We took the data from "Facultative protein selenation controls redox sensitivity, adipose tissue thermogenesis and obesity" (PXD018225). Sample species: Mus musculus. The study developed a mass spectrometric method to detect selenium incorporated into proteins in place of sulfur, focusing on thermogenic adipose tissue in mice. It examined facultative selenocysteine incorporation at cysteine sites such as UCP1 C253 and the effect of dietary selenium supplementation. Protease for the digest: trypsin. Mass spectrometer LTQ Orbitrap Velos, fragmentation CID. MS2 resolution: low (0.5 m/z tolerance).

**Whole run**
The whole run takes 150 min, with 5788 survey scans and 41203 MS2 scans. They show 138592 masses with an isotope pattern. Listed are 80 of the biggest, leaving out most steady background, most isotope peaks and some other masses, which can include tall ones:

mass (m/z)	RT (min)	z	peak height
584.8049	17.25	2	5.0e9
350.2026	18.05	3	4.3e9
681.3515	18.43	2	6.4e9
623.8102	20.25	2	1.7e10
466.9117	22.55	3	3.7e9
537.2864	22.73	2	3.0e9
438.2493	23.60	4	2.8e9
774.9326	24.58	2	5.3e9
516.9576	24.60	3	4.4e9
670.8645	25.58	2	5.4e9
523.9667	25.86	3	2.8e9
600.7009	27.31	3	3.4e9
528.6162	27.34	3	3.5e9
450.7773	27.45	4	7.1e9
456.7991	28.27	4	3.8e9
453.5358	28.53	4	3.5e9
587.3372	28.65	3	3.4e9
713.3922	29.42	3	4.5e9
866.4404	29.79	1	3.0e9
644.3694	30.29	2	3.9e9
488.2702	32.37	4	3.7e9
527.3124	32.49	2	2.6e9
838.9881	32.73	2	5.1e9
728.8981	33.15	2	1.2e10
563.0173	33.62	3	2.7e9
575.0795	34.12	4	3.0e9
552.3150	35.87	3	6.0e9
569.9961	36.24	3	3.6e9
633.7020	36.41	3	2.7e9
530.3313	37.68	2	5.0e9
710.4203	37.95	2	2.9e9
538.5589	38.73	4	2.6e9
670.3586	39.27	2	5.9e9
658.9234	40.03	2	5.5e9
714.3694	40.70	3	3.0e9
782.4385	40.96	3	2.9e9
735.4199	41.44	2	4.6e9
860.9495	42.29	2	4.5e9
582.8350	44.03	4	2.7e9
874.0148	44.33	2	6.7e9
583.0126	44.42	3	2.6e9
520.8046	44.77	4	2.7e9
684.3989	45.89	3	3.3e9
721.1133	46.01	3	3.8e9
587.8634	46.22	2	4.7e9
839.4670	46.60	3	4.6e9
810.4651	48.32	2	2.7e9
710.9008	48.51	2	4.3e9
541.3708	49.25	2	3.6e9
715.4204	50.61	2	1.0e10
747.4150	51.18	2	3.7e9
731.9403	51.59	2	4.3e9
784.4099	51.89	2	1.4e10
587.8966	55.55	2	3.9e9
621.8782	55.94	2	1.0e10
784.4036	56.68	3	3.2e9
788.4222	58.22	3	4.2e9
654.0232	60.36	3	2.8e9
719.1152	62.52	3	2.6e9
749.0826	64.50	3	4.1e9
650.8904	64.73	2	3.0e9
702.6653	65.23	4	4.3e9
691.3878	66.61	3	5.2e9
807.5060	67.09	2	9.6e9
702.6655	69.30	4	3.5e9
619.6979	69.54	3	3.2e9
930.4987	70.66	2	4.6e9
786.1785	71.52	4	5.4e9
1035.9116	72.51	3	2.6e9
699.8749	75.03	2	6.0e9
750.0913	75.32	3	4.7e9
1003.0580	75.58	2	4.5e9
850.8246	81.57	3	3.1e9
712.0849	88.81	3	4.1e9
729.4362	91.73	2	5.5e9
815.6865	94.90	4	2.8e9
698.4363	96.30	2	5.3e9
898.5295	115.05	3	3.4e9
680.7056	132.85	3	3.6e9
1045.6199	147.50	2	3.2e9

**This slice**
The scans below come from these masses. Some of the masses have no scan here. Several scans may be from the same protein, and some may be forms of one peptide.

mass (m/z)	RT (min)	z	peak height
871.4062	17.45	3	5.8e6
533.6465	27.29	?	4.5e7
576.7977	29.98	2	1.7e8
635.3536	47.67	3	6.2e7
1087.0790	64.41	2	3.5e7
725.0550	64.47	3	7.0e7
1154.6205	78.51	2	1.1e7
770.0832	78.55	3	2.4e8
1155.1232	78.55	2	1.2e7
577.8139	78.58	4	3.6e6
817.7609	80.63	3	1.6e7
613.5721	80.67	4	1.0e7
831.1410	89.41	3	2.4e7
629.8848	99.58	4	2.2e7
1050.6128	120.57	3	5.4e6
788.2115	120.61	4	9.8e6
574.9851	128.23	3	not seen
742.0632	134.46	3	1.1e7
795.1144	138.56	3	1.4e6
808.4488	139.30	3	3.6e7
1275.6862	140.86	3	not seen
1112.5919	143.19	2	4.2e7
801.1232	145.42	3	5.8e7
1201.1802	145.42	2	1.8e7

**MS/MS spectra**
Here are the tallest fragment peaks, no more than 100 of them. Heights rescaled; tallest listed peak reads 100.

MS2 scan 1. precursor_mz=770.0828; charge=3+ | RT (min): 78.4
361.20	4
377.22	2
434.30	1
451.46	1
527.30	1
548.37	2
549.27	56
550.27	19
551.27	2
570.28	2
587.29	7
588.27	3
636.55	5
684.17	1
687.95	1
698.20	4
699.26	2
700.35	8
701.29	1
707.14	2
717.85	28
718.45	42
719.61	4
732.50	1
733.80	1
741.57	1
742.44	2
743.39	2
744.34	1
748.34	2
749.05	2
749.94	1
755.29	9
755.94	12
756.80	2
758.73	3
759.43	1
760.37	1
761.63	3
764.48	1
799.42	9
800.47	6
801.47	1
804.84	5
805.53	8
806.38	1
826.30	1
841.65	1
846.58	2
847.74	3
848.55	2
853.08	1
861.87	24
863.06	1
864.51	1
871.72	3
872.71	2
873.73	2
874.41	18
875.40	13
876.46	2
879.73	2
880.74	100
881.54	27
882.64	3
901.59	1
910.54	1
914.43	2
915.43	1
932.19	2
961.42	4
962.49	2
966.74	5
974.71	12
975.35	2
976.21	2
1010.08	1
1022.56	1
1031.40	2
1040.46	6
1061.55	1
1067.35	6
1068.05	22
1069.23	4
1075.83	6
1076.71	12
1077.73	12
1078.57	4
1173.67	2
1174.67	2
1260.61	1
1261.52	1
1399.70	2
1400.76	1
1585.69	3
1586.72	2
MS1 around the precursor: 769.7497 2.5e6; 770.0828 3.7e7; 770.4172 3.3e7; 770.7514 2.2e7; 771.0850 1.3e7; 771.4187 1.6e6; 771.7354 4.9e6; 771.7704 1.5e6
Fragment annotation:
mz,ion
361.20,y3
377.22,b1
549.27,b3
550.27,b3 iso1
587.29,y5
588.27,y5 iso1
636.55,y9++
700.35,y6
701.29,y6 iso1
717.85,y10++
755.29,b9++
799.42,y7
800.47,y7 iso1
804.84,b10++
861.87,b11++
874.41,b6
875.40,b6 iso1
880.74,y13++
914.43,y8
915.43,y8 iso1
966.74,y15++
974.71,b13++
1068.05,b15++
Match: [TMT6plex]-FGDPLDYK[TMT6plex]DVIPEADR, 99%
Protein: Integrin alpha-M (Itgam, P05555)

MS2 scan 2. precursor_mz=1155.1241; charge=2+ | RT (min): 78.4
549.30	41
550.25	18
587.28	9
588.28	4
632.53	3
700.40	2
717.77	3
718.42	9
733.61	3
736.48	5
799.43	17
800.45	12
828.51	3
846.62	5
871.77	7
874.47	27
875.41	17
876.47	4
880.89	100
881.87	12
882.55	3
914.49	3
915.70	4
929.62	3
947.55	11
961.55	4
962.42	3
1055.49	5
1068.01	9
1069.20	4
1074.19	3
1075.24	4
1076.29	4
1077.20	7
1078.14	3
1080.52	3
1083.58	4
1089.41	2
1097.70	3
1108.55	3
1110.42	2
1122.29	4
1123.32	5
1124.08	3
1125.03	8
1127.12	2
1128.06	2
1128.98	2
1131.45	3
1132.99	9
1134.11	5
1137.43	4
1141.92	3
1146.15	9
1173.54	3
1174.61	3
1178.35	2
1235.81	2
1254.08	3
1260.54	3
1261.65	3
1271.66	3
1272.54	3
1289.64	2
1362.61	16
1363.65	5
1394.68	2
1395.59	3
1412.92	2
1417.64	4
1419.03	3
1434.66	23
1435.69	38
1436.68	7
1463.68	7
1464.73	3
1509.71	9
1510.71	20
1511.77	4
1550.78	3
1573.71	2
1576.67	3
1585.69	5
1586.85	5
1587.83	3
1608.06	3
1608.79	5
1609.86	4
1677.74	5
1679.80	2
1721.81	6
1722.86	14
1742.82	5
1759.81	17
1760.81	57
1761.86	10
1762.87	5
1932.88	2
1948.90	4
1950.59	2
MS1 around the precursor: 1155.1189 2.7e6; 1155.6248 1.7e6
Fragment annotation:
mz,ion
549.30,b3
550.25,b3 iso1
587.28,y5
588.28,y5 iso1
700.40,y6
799.43,y7
874.47,b6
875.41,b6 iso1
880.89,y13++
914.49,y8
1068.01,b15++
1271.66,y9
1272.54,y9 iso1
1394.68,b8
1434.66,y10
1509.71,b9
1608.79,b10
1609.86,b10 iso1
1759.81,y13
Match: [TMT6plex]-FGDPLDYK[TMT6plex]DVIPEADR at M+1, 99%
Protein: Integrin alpha-M (Itgam, P05555)

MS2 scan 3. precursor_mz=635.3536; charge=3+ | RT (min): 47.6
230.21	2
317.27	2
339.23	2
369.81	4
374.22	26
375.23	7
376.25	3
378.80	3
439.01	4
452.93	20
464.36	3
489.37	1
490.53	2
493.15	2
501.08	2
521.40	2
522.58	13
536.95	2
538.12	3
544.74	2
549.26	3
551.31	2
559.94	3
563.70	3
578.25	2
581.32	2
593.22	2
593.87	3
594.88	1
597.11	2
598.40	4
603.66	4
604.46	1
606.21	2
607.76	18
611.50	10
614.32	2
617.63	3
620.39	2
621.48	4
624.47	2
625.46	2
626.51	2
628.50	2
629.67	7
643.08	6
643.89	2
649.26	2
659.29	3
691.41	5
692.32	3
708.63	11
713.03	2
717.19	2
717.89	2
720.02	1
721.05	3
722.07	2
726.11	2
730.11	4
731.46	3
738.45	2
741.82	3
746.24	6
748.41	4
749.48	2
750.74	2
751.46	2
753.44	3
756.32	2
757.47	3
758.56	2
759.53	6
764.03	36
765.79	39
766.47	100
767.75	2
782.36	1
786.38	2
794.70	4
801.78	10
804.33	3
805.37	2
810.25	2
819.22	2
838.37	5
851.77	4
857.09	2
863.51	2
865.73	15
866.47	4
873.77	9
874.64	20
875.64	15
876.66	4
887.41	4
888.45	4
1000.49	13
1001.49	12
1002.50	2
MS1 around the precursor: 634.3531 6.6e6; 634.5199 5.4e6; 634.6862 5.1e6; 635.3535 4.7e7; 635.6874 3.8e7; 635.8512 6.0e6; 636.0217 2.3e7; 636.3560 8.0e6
Fragment annotation:
mz,ion
374.22,y3
375.23,y3 iso1
464.36,b2
521.40,b3
607.76,b9++
620.39,y5
691.41,y6
708.63,b11++
721.05,y13++
748.41,b5
749.48,b5 iso1
765.79,b12++
801.78,b13++
804.33,y7
865.73,b14++
1000.49,y9
Match: [TMT6plex]-SFGNLRPVLAMDAQR, 99%
Protein: Integrin alpha-M (Itgam, P05555)

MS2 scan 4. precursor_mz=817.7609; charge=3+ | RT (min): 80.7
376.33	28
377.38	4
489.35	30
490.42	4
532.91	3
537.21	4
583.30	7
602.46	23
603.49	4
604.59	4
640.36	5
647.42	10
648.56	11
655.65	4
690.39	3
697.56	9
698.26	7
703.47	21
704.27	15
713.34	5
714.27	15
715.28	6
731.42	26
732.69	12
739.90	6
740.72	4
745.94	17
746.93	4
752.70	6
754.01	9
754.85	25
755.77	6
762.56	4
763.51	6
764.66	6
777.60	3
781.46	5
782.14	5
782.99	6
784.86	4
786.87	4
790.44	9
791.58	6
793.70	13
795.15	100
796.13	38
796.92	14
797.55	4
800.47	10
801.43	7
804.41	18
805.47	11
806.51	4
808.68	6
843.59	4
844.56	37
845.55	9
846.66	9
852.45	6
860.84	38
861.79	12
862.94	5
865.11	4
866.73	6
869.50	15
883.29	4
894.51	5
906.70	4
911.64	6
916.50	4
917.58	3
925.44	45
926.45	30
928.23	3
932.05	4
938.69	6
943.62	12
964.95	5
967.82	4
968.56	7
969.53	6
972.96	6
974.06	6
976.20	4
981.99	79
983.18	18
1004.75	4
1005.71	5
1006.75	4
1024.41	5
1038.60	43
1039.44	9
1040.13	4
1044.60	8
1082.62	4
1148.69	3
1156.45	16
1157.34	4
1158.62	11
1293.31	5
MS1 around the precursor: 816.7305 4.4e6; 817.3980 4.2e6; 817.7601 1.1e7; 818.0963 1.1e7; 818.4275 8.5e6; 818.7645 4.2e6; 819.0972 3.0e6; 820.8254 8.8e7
Fragment annotation:
mz,ion
376.33,y1
377.38,y1 iso1
489.35,y2
490.42,y2 iso1
602.46,y3
603.49,y3 iso1
647.42,b10++
648.56,y9++
703.47,y16+++
714.27,b5
715.28,b5 iso1
731.42,y4
745.94,b12-H2O++
754.85,b12++
763.51,y11++
804.41,b13++
844.56,y5
845.55,y5 iso1
860.84,b14++
869.50,y13++
925.44,b15++
943.62,y6
981.99,b16++
1038.60,b17++
1044.60,y7
1156.45,b9
1157.34,b9 iso1
1158.62,y8
Match: C[Nethylmaleimide]DVRDPDMVHNTVLELIK[TMT6plex], 99%
Protein: 2,4-dienoyl-CoA reductase [(3E)-enoyl-CoA-producing], mitochondrial (Decr1, Q9CQ62)

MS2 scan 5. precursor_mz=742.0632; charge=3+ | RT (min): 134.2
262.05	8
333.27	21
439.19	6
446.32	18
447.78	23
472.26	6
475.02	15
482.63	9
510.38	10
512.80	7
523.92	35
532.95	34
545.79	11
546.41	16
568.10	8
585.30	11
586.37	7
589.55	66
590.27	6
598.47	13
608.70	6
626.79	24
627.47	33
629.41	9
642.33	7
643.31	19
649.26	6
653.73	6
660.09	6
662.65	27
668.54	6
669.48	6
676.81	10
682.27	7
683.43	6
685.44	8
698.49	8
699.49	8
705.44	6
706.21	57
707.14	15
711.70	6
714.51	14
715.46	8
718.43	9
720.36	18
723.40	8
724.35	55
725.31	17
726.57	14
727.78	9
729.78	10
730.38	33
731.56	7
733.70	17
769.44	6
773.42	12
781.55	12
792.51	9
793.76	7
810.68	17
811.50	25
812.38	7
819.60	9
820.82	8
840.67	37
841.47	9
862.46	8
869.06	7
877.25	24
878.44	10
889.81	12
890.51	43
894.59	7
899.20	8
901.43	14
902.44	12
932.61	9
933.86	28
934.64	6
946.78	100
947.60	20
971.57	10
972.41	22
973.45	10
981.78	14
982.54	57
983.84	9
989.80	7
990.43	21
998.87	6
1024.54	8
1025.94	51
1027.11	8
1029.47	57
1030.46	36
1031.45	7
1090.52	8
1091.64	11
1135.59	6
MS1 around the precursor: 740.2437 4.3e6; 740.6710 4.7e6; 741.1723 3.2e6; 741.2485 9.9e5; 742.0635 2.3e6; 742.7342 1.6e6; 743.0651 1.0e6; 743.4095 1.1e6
Fragment annotation:
mz,ion
262.05,y2
333.27,y3
446.32,y4
589.55,b9-H2O++
598.47,b9++
626.79,b10++
662.65,b11++
726.57,b12++
773.42,y6
781.55,b5
840.67,b13++
889.81,b14++
894.59,b6
901.43,y7
946.78,b15++
972.41,y8
973.45,y8 iso1
1025.94,b17++
1029.47,y9
1030.46,y9 iso1
Match: [TMT6plex]-AMTTFLSTLGAQC[Nethylmaleimide]VIASR, 90%
Protein: 2,4-dienoyl-CoA reductase [(3E)-enoyl-CoA-producing], mitochondrial (Decr1, Q9CQ62)

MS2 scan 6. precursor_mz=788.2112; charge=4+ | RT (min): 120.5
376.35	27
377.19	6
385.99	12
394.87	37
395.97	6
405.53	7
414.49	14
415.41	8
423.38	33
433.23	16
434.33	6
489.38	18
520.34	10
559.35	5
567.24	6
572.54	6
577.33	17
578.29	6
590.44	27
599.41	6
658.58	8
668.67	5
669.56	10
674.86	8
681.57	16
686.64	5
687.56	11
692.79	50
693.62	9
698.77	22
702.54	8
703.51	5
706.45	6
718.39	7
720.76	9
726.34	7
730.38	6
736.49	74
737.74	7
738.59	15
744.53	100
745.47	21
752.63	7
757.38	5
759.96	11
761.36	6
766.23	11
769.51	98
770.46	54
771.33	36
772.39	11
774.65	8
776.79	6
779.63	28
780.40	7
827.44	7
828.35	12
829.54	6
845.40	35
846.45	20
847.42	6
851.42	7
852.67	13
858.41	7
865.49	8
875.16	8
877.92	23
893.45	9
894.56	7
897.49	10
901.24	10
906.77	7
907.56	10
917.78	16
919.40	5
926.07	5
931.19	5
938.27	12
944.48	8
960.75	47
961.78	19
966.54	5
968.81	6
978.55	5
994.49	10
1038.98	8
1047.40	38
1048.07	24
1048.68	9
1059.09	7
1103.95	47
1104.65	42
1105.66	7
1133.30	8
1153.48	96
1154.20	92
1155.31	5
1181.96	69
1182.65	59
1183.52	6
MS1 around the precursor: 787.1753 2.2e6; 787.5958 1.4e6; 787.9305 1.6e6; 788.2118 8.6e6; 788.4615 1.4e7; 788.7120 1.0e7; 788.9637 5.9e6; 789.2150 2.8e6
Fragment annotation:
mz,ion
376.35,y1
377.19,y1 iso1
394.87,y6++
423.38,y7++
433.23,y2
434.33,y2 iso1
520.34,y3
559.35,y4-H2O
577.33,y4
578.29,y4 iso1
669.56,b4
766.23,y21+++
827.44,y7-H2O
845.40,y7
846.45,y7 iso1
917.78,y17++
944.48,y8
1047.40,b18++
1103.95,b19++
1153.48,b20++
1181.96,b21++
Match: [TMT6plex]-VQVLQGLTFTLHPGTVTALVGPNGSGK[TMT6plex], 99%
Protein: Antigen peptide transporter 1 (Tap1, P21958)

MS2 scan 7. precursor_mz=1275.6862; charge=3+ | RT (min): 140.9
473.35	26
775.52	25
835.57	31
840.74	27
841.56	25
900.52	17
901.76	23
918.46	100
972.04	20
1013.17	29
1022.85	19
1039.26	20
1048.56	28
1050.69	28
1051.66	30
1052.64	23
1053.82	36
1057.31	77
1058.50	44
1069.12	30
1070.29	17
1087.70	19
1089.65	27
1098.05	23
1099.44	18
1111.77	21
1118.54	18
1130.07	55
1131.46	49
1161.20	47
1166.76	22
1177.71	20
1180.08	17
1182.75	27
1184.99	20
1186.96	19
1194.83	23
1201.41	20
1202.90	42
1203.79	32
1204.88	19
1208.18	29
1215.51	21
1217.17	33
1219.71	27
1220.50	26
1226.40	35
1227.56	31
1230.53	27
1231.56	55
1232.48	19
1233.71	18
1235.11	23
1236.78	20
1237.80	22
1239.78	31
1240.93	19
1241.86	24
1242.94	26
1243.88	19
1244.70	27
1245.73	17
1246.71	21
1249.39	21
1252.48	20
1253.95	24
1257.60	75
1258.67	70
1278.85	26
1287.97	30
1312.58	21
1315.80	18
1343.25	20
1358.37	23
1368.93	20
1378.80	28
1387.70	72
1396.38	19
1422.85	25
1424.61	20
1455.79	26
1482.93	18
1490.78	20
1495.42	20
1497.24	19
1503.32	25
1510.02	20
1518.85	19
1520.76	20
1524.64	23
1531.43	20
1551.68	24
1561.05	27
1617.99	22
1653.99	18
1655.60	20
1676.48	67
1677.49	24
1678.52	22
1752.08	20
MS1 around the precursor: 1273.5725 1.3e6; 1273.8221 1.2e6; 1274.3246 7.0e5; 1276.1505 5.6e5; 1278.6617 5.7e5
Fragment annotation: no ion series assigned
Match: not identified

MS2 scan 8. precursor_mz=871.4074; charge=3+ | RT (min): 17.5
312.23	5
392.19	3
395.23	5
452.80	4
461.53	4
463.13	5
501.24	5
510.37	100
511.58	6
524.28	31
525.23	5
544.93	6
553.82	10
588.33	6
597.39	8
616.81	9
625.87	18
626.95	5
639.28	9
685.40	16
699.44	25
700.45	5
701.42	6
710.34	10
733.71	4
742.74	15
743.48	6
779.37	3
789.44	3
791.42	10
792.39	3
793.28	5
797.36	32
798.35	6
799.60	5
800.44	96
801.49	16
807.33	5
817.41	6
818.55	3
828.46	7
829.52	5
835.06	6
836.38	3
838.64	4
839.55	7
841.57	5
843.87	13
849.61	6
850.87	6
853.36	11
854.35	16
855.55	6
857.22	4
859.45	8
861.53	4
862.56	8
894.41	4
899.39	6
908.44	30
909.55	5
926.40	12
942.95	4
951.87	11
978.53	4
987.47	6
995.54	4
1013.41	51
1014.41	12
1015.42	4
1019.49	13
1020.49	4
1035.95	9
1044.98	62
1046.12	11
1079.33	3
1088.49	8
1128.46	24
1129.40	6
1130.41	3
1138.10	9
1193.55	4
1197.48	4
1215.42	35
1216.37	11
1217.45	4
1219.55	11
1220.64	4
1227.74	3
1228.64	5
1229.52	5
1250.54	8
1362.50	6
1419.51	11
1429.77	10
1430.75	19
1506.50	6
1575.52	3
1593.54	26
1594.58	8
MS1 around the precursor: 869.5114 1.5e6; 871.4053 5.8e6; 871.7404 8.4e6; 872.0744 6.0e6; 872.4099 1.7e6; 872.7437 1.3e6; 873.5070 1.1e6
Fragment annotation:
mz,ion
452.80,b7++
510.37,b8++
524.28,y4
525.23,y4 iso1
553.82,b9++
597.39,b10++
616.81,b11-H2O++
625.87,b11++
639.28,y5
699.44,b12++
710.34,y6
742.74,b13++
779.37,y7-H2O
791.42,b14-H2O++
797.36,y7
798.35,y7 iso1
800.44,b14++
817.41,b6
818.55,b6 iso1
843.87,b15++
908.44,b16++
926.40,y8
951.87,b17++
987.47,b18++
1013.41,y9
1014.41,y9 iso1
1019.49,b8
1020.49,b8 iso1
1035.95,b19-H2O++
1044.98,b19++
1088.49,b20++ or b9-H2O
1128.46,y10
1129.40,y10 iso1
1138.10,b21++
1193.55,b10
1197.48,y11-H2O
1215.42,y11
1216.37,y11 iso1
1219.55,b22++
1250.54,b11
1362.50,y12
1419.51,y13
1593.54,y15
1594.58,y15 iso1
Match: [TMT6plex]-RSSASVSDSSGFSDSESADSVYR, 99%
Protein: Regulator of cell cycle RGCC (Rgcc, Q9DBX1)

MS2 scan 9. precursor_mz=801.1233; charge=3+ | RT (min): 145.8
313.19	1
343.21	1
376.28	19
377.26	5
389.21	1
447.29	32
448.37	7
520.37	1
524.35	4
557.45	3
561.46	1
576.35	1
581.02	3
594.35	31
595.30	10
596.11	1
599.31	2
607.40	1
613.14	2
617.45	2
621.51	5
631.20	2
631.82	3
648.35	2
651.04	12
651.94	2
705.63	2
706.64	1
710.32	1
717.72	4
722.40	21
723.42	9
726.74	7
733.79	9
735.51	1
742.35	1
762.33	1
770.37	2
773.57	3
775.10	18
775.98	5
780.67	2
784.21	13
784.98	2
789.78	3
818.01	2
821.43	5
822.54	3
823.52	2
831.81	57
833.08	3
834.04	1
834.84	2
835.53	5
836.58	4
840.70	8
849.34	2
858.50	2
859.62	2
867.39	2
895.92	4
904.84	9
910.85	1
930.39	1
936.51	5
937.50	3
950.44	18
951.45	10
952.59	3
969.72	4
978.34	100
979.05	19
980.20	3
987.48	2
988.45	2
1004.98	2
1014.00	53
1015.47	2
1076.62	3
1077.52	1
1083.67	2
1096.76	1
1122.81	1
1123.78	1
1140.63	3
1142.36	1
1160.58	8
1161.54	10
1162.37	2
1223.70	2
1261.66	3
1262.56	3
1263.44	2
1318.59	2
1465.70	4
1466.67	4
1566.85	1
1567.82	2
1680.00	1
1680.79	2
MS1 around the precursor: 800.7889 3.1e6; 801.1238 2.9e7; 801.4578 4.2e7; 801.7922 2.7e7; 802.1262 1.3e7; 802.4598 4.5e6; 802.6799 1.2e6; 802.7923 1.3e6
Fragment annotation:
mz,ion
376.28,y1
377.26,y1 iso1
447.29,y2
448.37,y2 iso1
581.02,b8++
594.35,y3
595.30,y3 iso1
621.51,y9++
651.04,b10-H2O++
722.40,y4 or b4
733.79,b11++
775.10,b12-H2O++
784.21,b12++
821.43,b5
822.54,b5 iso1
835.53,y5
904.84,b14++
936.51,y6
937.50,y6 iso1
950.44,b6
951.45,b6 iso1
978.34,b15++
1014.00,b16++
1140.63,y8
1160.58,b8
1223.70,y9-H2O
1261.66,b9
1465.70,b11
1466.67,b11 iso1
Match: [TMT6plex]-TYLDVEPITGFTLQFAK[TMT6plex], 99%
Protein: Platelet glycoprotein 4 (Cd36, Q08857)

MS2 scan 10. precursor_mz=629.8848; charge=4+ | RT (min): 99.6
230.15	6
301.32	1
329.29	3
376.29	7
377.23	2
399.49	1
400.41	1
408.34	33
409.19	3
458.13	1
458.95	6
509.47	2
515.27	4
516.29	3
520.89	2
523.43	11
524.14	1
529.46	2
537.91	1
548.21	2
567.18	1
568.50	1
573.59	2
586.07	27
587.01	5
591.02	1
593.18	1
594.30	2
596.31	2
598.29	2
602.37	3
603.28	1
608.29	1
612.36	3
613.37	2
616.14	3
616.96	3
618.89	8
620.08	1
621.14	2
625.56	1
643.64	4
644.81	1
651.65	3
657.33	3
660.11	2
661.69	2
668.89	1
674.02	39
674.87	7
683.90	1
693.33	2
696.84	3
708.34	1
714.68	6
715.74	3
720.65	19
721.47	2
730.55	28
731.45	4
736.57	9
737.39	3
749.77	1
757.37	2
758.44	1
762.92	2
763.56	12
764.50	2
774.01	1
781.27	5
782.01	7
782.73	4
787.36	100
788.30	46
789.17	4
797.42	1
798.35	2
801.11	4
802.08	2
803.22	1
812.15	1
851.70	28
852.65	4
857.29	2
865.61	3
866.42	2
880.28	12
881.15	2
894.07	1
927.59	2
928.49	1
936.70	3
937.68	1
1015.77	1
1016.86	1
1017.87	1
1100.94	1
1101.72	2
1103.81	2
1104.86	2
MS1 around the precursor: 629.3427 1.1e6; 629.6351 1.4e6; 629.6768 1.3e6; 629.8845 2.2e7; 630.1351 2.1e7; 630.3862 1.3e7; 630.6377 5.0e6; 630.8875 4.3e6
Fragment annotation:
mz,ion
329.29,b1
376.29,y1
377.23,y1 iso1
408.34,y5++
458.95,b4++
523.43,b5++
586.07,y8++
643.64,y9++
674.02,b7++
730.55,b8++
736.57,y10++
787.36,b9++ or b3
801.11,y11++
851.70,b10++
865.61,y12++
880.28,b11++
936.70,b12++
Match: [TMT6plex]-VTK[TMT6plex]EEWDIIEGLIRK[TMT6plex], 99%
Protein: 2,4-dienoyl-CoA reductase [(3E)-enoyl-CoA-producing], mitochondrial (Decr1, Q9CQ62)

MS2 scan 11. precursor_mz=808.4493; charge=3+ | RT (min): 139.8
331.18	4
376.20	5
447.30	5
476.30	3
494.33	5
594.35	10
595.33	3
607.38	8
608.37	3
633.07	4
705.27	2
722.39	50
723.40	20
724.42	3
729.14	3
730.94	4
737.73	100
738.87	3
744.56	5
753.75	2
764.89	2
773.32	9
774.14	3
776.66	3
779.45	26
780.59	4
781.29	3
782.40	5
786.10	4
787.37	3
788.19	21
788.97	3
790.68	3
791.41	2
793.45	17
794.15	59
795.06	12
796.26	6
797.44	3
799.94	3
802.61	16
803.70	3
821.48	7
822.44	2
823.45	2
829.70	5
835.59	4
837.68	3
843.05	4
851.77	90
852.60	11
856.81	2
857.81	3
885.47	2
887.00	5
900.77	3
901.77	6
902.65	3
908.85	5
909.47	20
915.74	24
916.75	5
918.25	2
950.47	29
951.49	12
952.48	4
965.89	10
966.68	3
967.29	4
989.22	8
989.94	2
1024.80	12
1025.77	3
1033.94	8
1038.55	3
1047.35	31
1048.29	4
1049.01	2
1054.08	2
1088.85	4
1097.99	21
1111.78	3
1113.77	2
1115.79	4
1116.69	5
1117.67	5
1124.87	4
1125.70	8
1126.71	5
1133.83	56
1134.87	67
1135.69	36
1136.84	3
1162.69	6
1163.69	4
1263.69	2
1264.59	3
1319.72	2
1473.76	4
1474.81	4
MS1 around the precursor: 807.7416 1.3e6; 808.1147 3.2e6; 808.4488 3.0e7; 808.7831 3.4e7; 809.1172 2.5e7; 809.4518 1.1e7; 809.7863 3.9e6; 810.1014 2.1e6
Fragment annotation: no ion series assigned
Match: none found

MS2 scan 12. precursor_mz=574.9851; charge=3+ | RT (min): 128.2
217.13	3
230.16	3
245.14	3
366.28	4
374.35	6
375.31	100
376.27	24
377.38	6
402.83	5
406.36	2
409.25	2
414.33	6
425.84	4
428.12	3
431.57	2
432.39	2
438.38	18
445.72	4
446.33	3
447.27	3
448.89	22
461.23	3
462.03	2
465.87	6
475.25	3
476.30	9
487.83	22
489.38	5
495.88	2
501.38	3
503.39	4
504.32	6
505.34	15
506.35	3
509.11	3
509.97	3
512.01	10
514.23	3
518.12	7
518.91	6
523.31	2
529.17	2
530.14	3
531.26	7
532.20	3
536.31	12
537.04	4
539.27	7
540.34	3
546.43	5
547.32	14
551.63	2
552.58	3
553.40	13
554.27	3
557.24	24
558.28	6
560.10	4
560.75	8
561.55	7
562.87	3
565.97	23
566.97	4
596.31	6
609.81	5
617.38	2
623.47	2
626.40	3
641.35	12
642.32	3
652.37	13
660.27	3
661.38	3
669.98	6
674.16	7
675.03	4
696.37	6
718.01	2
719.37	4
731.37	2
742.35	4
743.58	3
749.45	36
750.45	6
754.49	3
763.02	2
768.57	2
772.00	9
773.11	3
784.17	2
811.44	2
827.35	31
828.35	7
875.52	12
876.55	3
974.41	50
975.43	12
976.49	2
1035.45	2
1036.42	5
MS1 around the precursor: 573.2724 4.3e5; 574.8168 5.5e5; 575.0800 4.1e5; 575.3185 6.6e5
Fragment annotation:
mz,ion
375.31,y4++
376.27,y1
377.38,y1 iso1
448.89,y5++
487.83,b6++
505.34,y2
536.31,b7++
652.37,y3
696.37,b4
731.37,y4-H2O
749.45,y4
750.45,y4 iso1
827.35,b5
828.35,b5 iso1
974.41,b6
975.43,b6 iso1
Match: [TMT6plex]-FFTAMFPFEK[TMT6plex], 99%
Protein: Integrin alpha-M (Itgam, P05555)

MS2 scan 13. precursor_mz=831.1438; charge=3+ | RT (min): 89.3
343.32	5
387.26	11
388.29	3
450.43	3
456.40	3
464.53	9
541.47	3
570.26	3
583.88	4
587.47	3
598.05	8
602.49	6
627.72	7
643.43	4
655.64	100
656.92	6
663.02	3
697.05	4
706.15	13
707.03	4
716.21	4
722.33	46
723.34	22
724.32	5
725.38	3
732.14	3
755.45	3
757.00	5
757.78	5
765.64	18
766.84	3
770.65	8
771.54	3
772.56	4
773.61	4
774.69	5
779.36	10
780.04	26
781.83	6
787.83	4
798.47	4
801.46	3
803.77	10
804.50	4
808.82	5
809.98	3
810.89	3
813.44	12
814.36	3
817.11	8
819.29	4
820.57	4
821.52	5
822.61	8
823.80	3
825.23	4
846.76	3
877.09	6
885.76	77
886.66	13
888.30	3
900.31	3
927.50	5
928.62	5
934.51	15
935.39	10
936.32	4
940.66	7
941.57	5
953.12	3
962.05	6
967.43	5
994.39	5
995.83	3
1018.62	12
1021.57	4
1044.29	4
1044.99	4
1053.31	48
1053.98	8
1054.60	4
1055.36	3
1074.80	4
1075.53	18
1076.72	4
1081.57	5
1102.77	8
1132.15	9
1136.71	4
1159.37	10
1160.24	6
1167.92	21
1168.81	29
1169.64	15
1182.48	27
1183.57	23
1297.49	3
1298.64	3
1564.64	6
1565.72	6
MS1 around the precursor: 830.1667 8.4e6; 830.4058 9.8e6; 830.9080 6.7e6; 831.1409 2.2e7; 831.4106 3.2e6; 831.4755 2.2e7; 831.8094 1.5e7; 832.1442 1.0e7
Fragment annotation:
mz,ion
343.32,b1
387.26,y3
388.29,y3 iso1
456.40,b2
464.53,b4++
570.26,b3
598.05,b7++
655.64,b8++
706.15,b9++ or y12++
722.33,y6
723.34,y6 iso1
779.36,b10++
885.76,b12++
927.50,b4
934.51,y8
935.39,y8 iso1
1018.62,y16++
1053.31,b15++
1075.53,y17++
1102.77,b16++
1159.37,b17++
1182.48,y10
1183.57,y10 iso1
1297.49,y11
1298.64,y11 iso1
1564.64,y14
1565.72,y14 iso1
Match: [TMT6plex]-LINK[TMT6plex]PGLDTFPDYGDVLR, 99%
Protein: Death domain-associated protein 6 (Daxx, O35613)

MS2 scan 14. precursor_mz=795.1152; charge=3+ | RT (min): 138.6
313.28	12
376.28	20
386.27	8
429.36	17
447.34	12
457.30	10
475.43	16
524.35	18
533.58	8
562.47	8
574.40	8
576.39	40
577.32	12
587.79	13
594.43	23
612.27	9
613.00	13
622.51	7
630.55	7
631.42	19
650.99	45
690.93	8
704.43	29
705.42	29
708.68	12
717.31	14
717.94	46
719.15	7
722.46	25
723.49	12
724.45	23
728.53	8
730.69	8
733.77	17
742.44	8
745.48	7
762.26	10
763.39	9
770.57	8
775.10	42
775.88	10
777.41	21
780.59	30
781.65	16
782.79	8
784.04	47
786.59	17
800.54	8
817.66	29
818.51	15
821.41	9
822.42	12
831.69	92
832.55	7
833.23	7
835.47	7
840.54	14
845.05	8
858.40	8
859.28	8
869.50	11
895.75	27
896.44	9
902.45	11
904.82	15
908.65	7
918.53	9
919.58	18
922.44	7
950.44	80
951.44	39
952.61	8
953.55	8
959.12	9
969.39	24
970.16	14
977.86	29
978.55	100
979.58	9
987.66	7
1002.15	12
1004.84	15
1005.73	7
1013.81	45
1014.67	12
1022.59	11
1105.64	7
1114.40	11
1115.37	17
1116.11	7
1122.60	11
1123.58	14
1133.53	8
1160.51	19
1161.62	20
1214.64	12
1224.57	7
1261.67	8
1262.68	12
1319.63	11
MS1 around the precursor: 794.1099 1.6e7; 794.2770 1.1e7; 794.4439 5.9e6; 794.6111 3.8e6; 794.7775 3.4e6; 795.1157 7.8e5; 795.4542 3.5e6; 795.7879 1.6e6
Compared with scan 9, this peptide measures about 18.02 Da lighter. The peaks in common include that scan's b5, b6, b9, y1, y2, y3 and y5. Moved by the same mass, divided by the ion's charge: that scan's b12++ to 775.10, b14++ to 895.75, b16++ to 1004.84, y6 to 918.53, y8 to 1122.60.
Fragment annotation:
mz,ion
376.28,y1
429.36,y2-H2O
447.34,y2
533.58,y7++
576.39,y3-H2O
594.43,y3
612.27,y9++
622.51,b9-H2O++
631.42,b9++
650.99,b10-H2O++
704.43,b4-H2O or y4-H2O
705.42,y4-NH3 or b4-NH3
722.46,y4
723.49,y4 iso1
775.10,b12++
821.41,b5
831.69,y13++ or b13++
835.47,y5
895.75,b14++
918.53,y6
950.44,b6
951.44,b6 iso1
1004.84,b16++
1105.64,y8-NH3
1122.60,y8
1261.67,b9
Match: [TMT6plex]-TYLDVEPITGFT[Dehydrated]LQFAK[TMT6plex], 55% / [TMT6plex]-TYLDVEPIT[Dehydrated]GFTLQFAK[TMT6plex], 20% / something unlisted, 25%
Protein: Platelet glycoprotein 4 (Cd36, Q08857), if the peptide is right

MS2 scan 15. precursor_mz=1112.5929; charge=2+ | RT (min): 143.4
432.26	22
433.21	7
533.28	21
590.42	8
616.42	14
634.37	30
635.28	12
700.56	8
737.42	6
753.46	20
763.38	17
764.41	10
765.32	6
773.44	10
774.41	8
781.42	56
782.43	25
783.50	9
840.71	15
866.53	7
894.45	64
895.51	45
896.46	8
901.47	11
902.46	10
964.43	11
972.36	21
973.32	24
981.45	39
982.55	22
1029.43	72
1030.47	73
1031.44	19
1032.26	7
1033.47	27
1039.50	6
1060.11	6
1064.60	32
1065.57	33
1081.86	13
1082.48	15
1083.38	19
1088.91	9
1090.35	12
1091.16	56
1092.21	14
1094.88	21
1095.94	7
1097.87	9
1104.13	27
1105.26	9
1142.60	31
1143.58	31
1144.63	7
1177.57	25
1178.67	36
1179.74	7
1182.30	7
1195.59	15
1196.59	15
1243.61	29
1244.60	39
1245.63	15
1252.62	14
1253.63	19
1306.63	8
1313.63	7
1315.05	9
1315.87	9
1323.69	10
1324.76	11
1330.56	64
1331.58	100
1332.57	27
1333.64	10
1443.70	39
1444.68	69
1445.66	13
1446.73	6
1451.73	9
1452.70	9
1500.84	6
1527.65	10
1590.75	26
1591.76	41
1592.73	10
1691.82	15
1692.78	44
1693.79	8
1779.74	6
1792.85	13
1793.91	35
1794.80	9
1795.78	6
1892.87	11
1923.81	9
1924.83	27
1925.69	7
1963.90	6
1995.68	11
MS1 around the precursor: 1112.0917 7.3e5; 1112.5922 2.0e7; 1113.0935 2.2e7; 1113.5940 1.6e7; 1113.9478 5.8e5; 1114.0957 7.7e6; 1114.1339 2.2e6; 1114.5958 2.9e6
The same neutral mass as scan 5, in a different charge state, but 9 min later. Recurring here: scan 5's b5, b6, y6, y7, y8 and y9.
Fragment annotation:
mz,ion
432.26,b2
433.21,b2 iso1
533.28,b3
616.42,b4-H2O
634.37,b4
635.28,b4 iso1
753.46,a5
763.38,b5-H2O
764.41,b5-H2O iso1
773.44,y6
781.42,b5
782.43,b5 iso1
866.53,a6
894.45,b6
895.51,b6 iso1
901.47,y7
972.36,y8
981.45,b7
982.55,b7 iso1
1029.43,y9
1064.60,b8-H2O
1082.48,b8
1142.60,y10
1177.57,b9-H2O
1195.59,b9
1243.61,y11
1252.62,b10
1306.63,b11-NH3
1313.63,y12-NH3
1323.69,b11
1324.76,b11 iso1
1330.56,y12
1443.70,y13
1451.73,b12
1452.70,b12 iso1
1590.75,y14
1691.82,y15
1792.85,y16
1923.81,y17
Match: [TMT6plex]-AMTTFLSTLGAQC[Nethylmaleimide]VIASR, 99%
Protein: 2,4-dienoyl-CoA reductase [(3E)-enoyl-CoA-producing], mitochondrial (Decr1, Q9CQ62)

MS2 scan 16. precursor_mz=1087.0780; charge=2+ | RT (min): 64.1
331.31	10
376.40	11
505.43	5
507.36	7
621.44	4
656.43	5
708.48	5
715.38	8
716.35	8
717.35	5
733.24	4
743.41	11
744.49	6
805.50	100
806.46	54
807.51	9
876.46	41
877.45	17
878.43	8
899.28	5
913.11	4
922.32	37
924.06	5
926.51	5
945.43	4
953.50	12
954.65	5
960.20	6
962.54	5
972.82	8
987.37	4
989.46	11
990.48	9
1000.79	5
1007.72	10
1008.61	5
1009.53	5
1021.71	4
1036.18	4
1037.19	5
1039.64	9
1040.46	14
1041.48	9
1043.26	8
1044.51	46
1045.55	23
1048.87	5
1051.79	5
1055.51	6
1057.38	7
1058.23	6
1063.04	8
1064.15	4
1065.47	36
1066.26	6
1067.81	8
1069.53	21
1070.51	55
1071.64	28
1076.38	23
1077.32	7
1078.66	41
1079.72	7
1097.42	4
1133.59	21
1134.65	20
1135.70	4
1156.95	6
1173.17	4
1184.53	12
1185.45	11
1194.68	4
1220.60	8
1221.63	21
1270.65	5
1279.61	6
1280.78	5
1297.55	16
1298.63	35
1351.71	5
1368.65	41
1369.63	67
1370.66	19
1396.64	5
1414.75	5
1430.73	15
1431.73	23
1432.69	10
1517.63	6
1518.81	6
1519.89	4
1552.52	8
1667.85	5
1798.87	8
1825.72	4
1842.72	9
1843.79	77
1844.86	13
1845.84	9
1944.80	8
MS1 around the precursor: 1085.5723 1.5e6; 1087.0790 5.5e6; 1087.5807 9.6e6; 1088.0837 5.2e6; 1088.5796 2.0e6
Fragment annotation:
mz,ion
331.31,b1
376.40,y1
507.36,y2
621.44,y3
656.43,b3
708.48,y4
715.38,a4
716.35,y12++
743.41,b4
744.49,b4 iso1
805.50,y5
806.46,y5 iso1
876.46,y6
877.45,y6 iso1
922.32,y15++
953.50,b6
954.65,b6 iso1
989.46,y7
990.48,y7 iso1
1040.46,b7
1041.48,b7 iso1
1069.53,a8
1097.42,b8
1133.59,y9
1184.53,b9
1220.60,y10
1279.61,b10-H2O
1280.78,b10-H2O iso1
1297.55,b10
1368.65,b11
1430.73,y12
Match: [TMT6plex]-TPC[Nethylmaleimide]SPLSGSLAPSNMK[TMT6plex], 99%
Protein: Antigen peptide transporter 1 (Tap1, P21958)

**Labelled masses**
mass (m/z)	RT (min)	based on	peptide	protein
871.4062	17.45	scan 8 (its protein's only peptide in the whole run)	[TMT6plex]-RSSASVSDSSGFSDSESADSVYR	Rgcc (rests on one peptide)
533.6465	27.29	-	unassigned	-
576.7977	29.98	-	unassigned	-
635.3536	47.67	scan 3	[TMT6plex]-SFGNLRPVLAMDAQR	Itgam
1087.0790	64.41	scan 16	[TMT6plex]-TPC[Nethylmaleimide]SPLSGSLAPSNMK[TMT6plex]	Tap1
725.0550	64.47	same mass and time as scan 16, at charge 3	[TMT6plex]-TPC[Nethylmaleimide]SPLSGSLAPSNMK[TMT6plex]	Tap1
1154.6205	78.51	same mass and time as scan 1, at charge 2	[TMT6plex]-FGDPLDYK[TMT6plex]DVIPEADR	Itgam
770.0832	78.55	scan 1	[TMT6plex]-FGDPLDYK[TMT6plex]DVIPEADR	Itgam
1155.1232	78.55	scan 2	[TMT6plex]-FGDPLDYK[TMT6plex]DVIPEADR at M+1	Itgam
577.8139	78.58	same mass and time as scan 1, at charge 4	[TMT6plex]-FGDPLDYK[TMT6plex]DVIPEADR	Itgam
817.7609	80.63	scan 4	C[Nethylmaleimide]DVRDPDMVHNTVLELIK[TMT6plex]	Decr1
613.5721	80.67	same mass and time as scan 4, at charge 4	C[Nethylmaleimide]DVRDPDMVHNTVLELIK[TMT6plex]	Decr1
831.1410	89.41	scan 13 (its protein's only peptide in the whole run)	[TMT6plex]-LINK[TMT6plex]PGLDTFPDYGDVLR	Daxx (rests on one peptide)
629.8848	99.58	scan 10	[TMT6plex]-VTK[TMT6plex]EEWDIIEGLIRK[TMT6plex]	Decr1
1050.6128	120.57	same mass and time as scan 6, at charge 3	[TMT6plex]-VQVLQGLTFTLHPGTVTALVGPNGSGK[TMT6plex]	Tap1
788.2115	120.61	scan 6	[TMT6plex]-VQVLQGLTFTLHPGTVTALVGPNGSGK[TMT6plex]	Tap1
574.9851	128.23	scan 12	[TMT6plex]-FFTAMFPFEK[TMT6plex]	Itgam
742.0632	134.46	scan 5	[TMT6plex]-AMTTFLSTLGAQC[Nethylmaleimide]VIASR	Decr1
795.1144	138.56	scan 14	[TMT6plex]-TYLDVEPITGFT[Dehydrated]LQFAK[TMT6plex] (uncertain)	Cd36, if the peptide is right
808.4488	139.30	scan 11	unassigned	-
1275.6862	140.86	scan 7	unassigned	-
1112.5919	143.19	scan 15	[TMT6plex]-AMTTFLSTLGAQC[Nethylmaleimide]VIASR	Decr1
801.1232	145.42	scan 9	[TMT6plex]-TYLDVEPITGFTLQFAK[TMT6plex]	Cd36
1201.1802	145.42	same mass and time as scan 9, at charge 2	[TMT6plex]-TYLDVEPITGFTLQFAK[TMT6plex]	Cd36

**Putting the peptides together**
- Scans 1, 2, 3 and 12: 3 peptides of Integrin alpha-M (Itgam, P05555). These scans cover residues 262-277 and 744-768 of its 1153 residues.
- Scans 4, 5, 10 and 15: 3 peptides of 2,4-dienoyl-CoA reductase [(3E)-enoyl-CoA-producing], mitochondrial (Decr1, Q9CQ62). These scans cover residues 74-91, 116-133 and 317-331 of its 335 residues.
- Scans 6 and 16: 2 peptides of Antigen peptide transporter 1 (Tap1, P21958). These scans cover residues 461-476 and 494-520 of its 724 residues.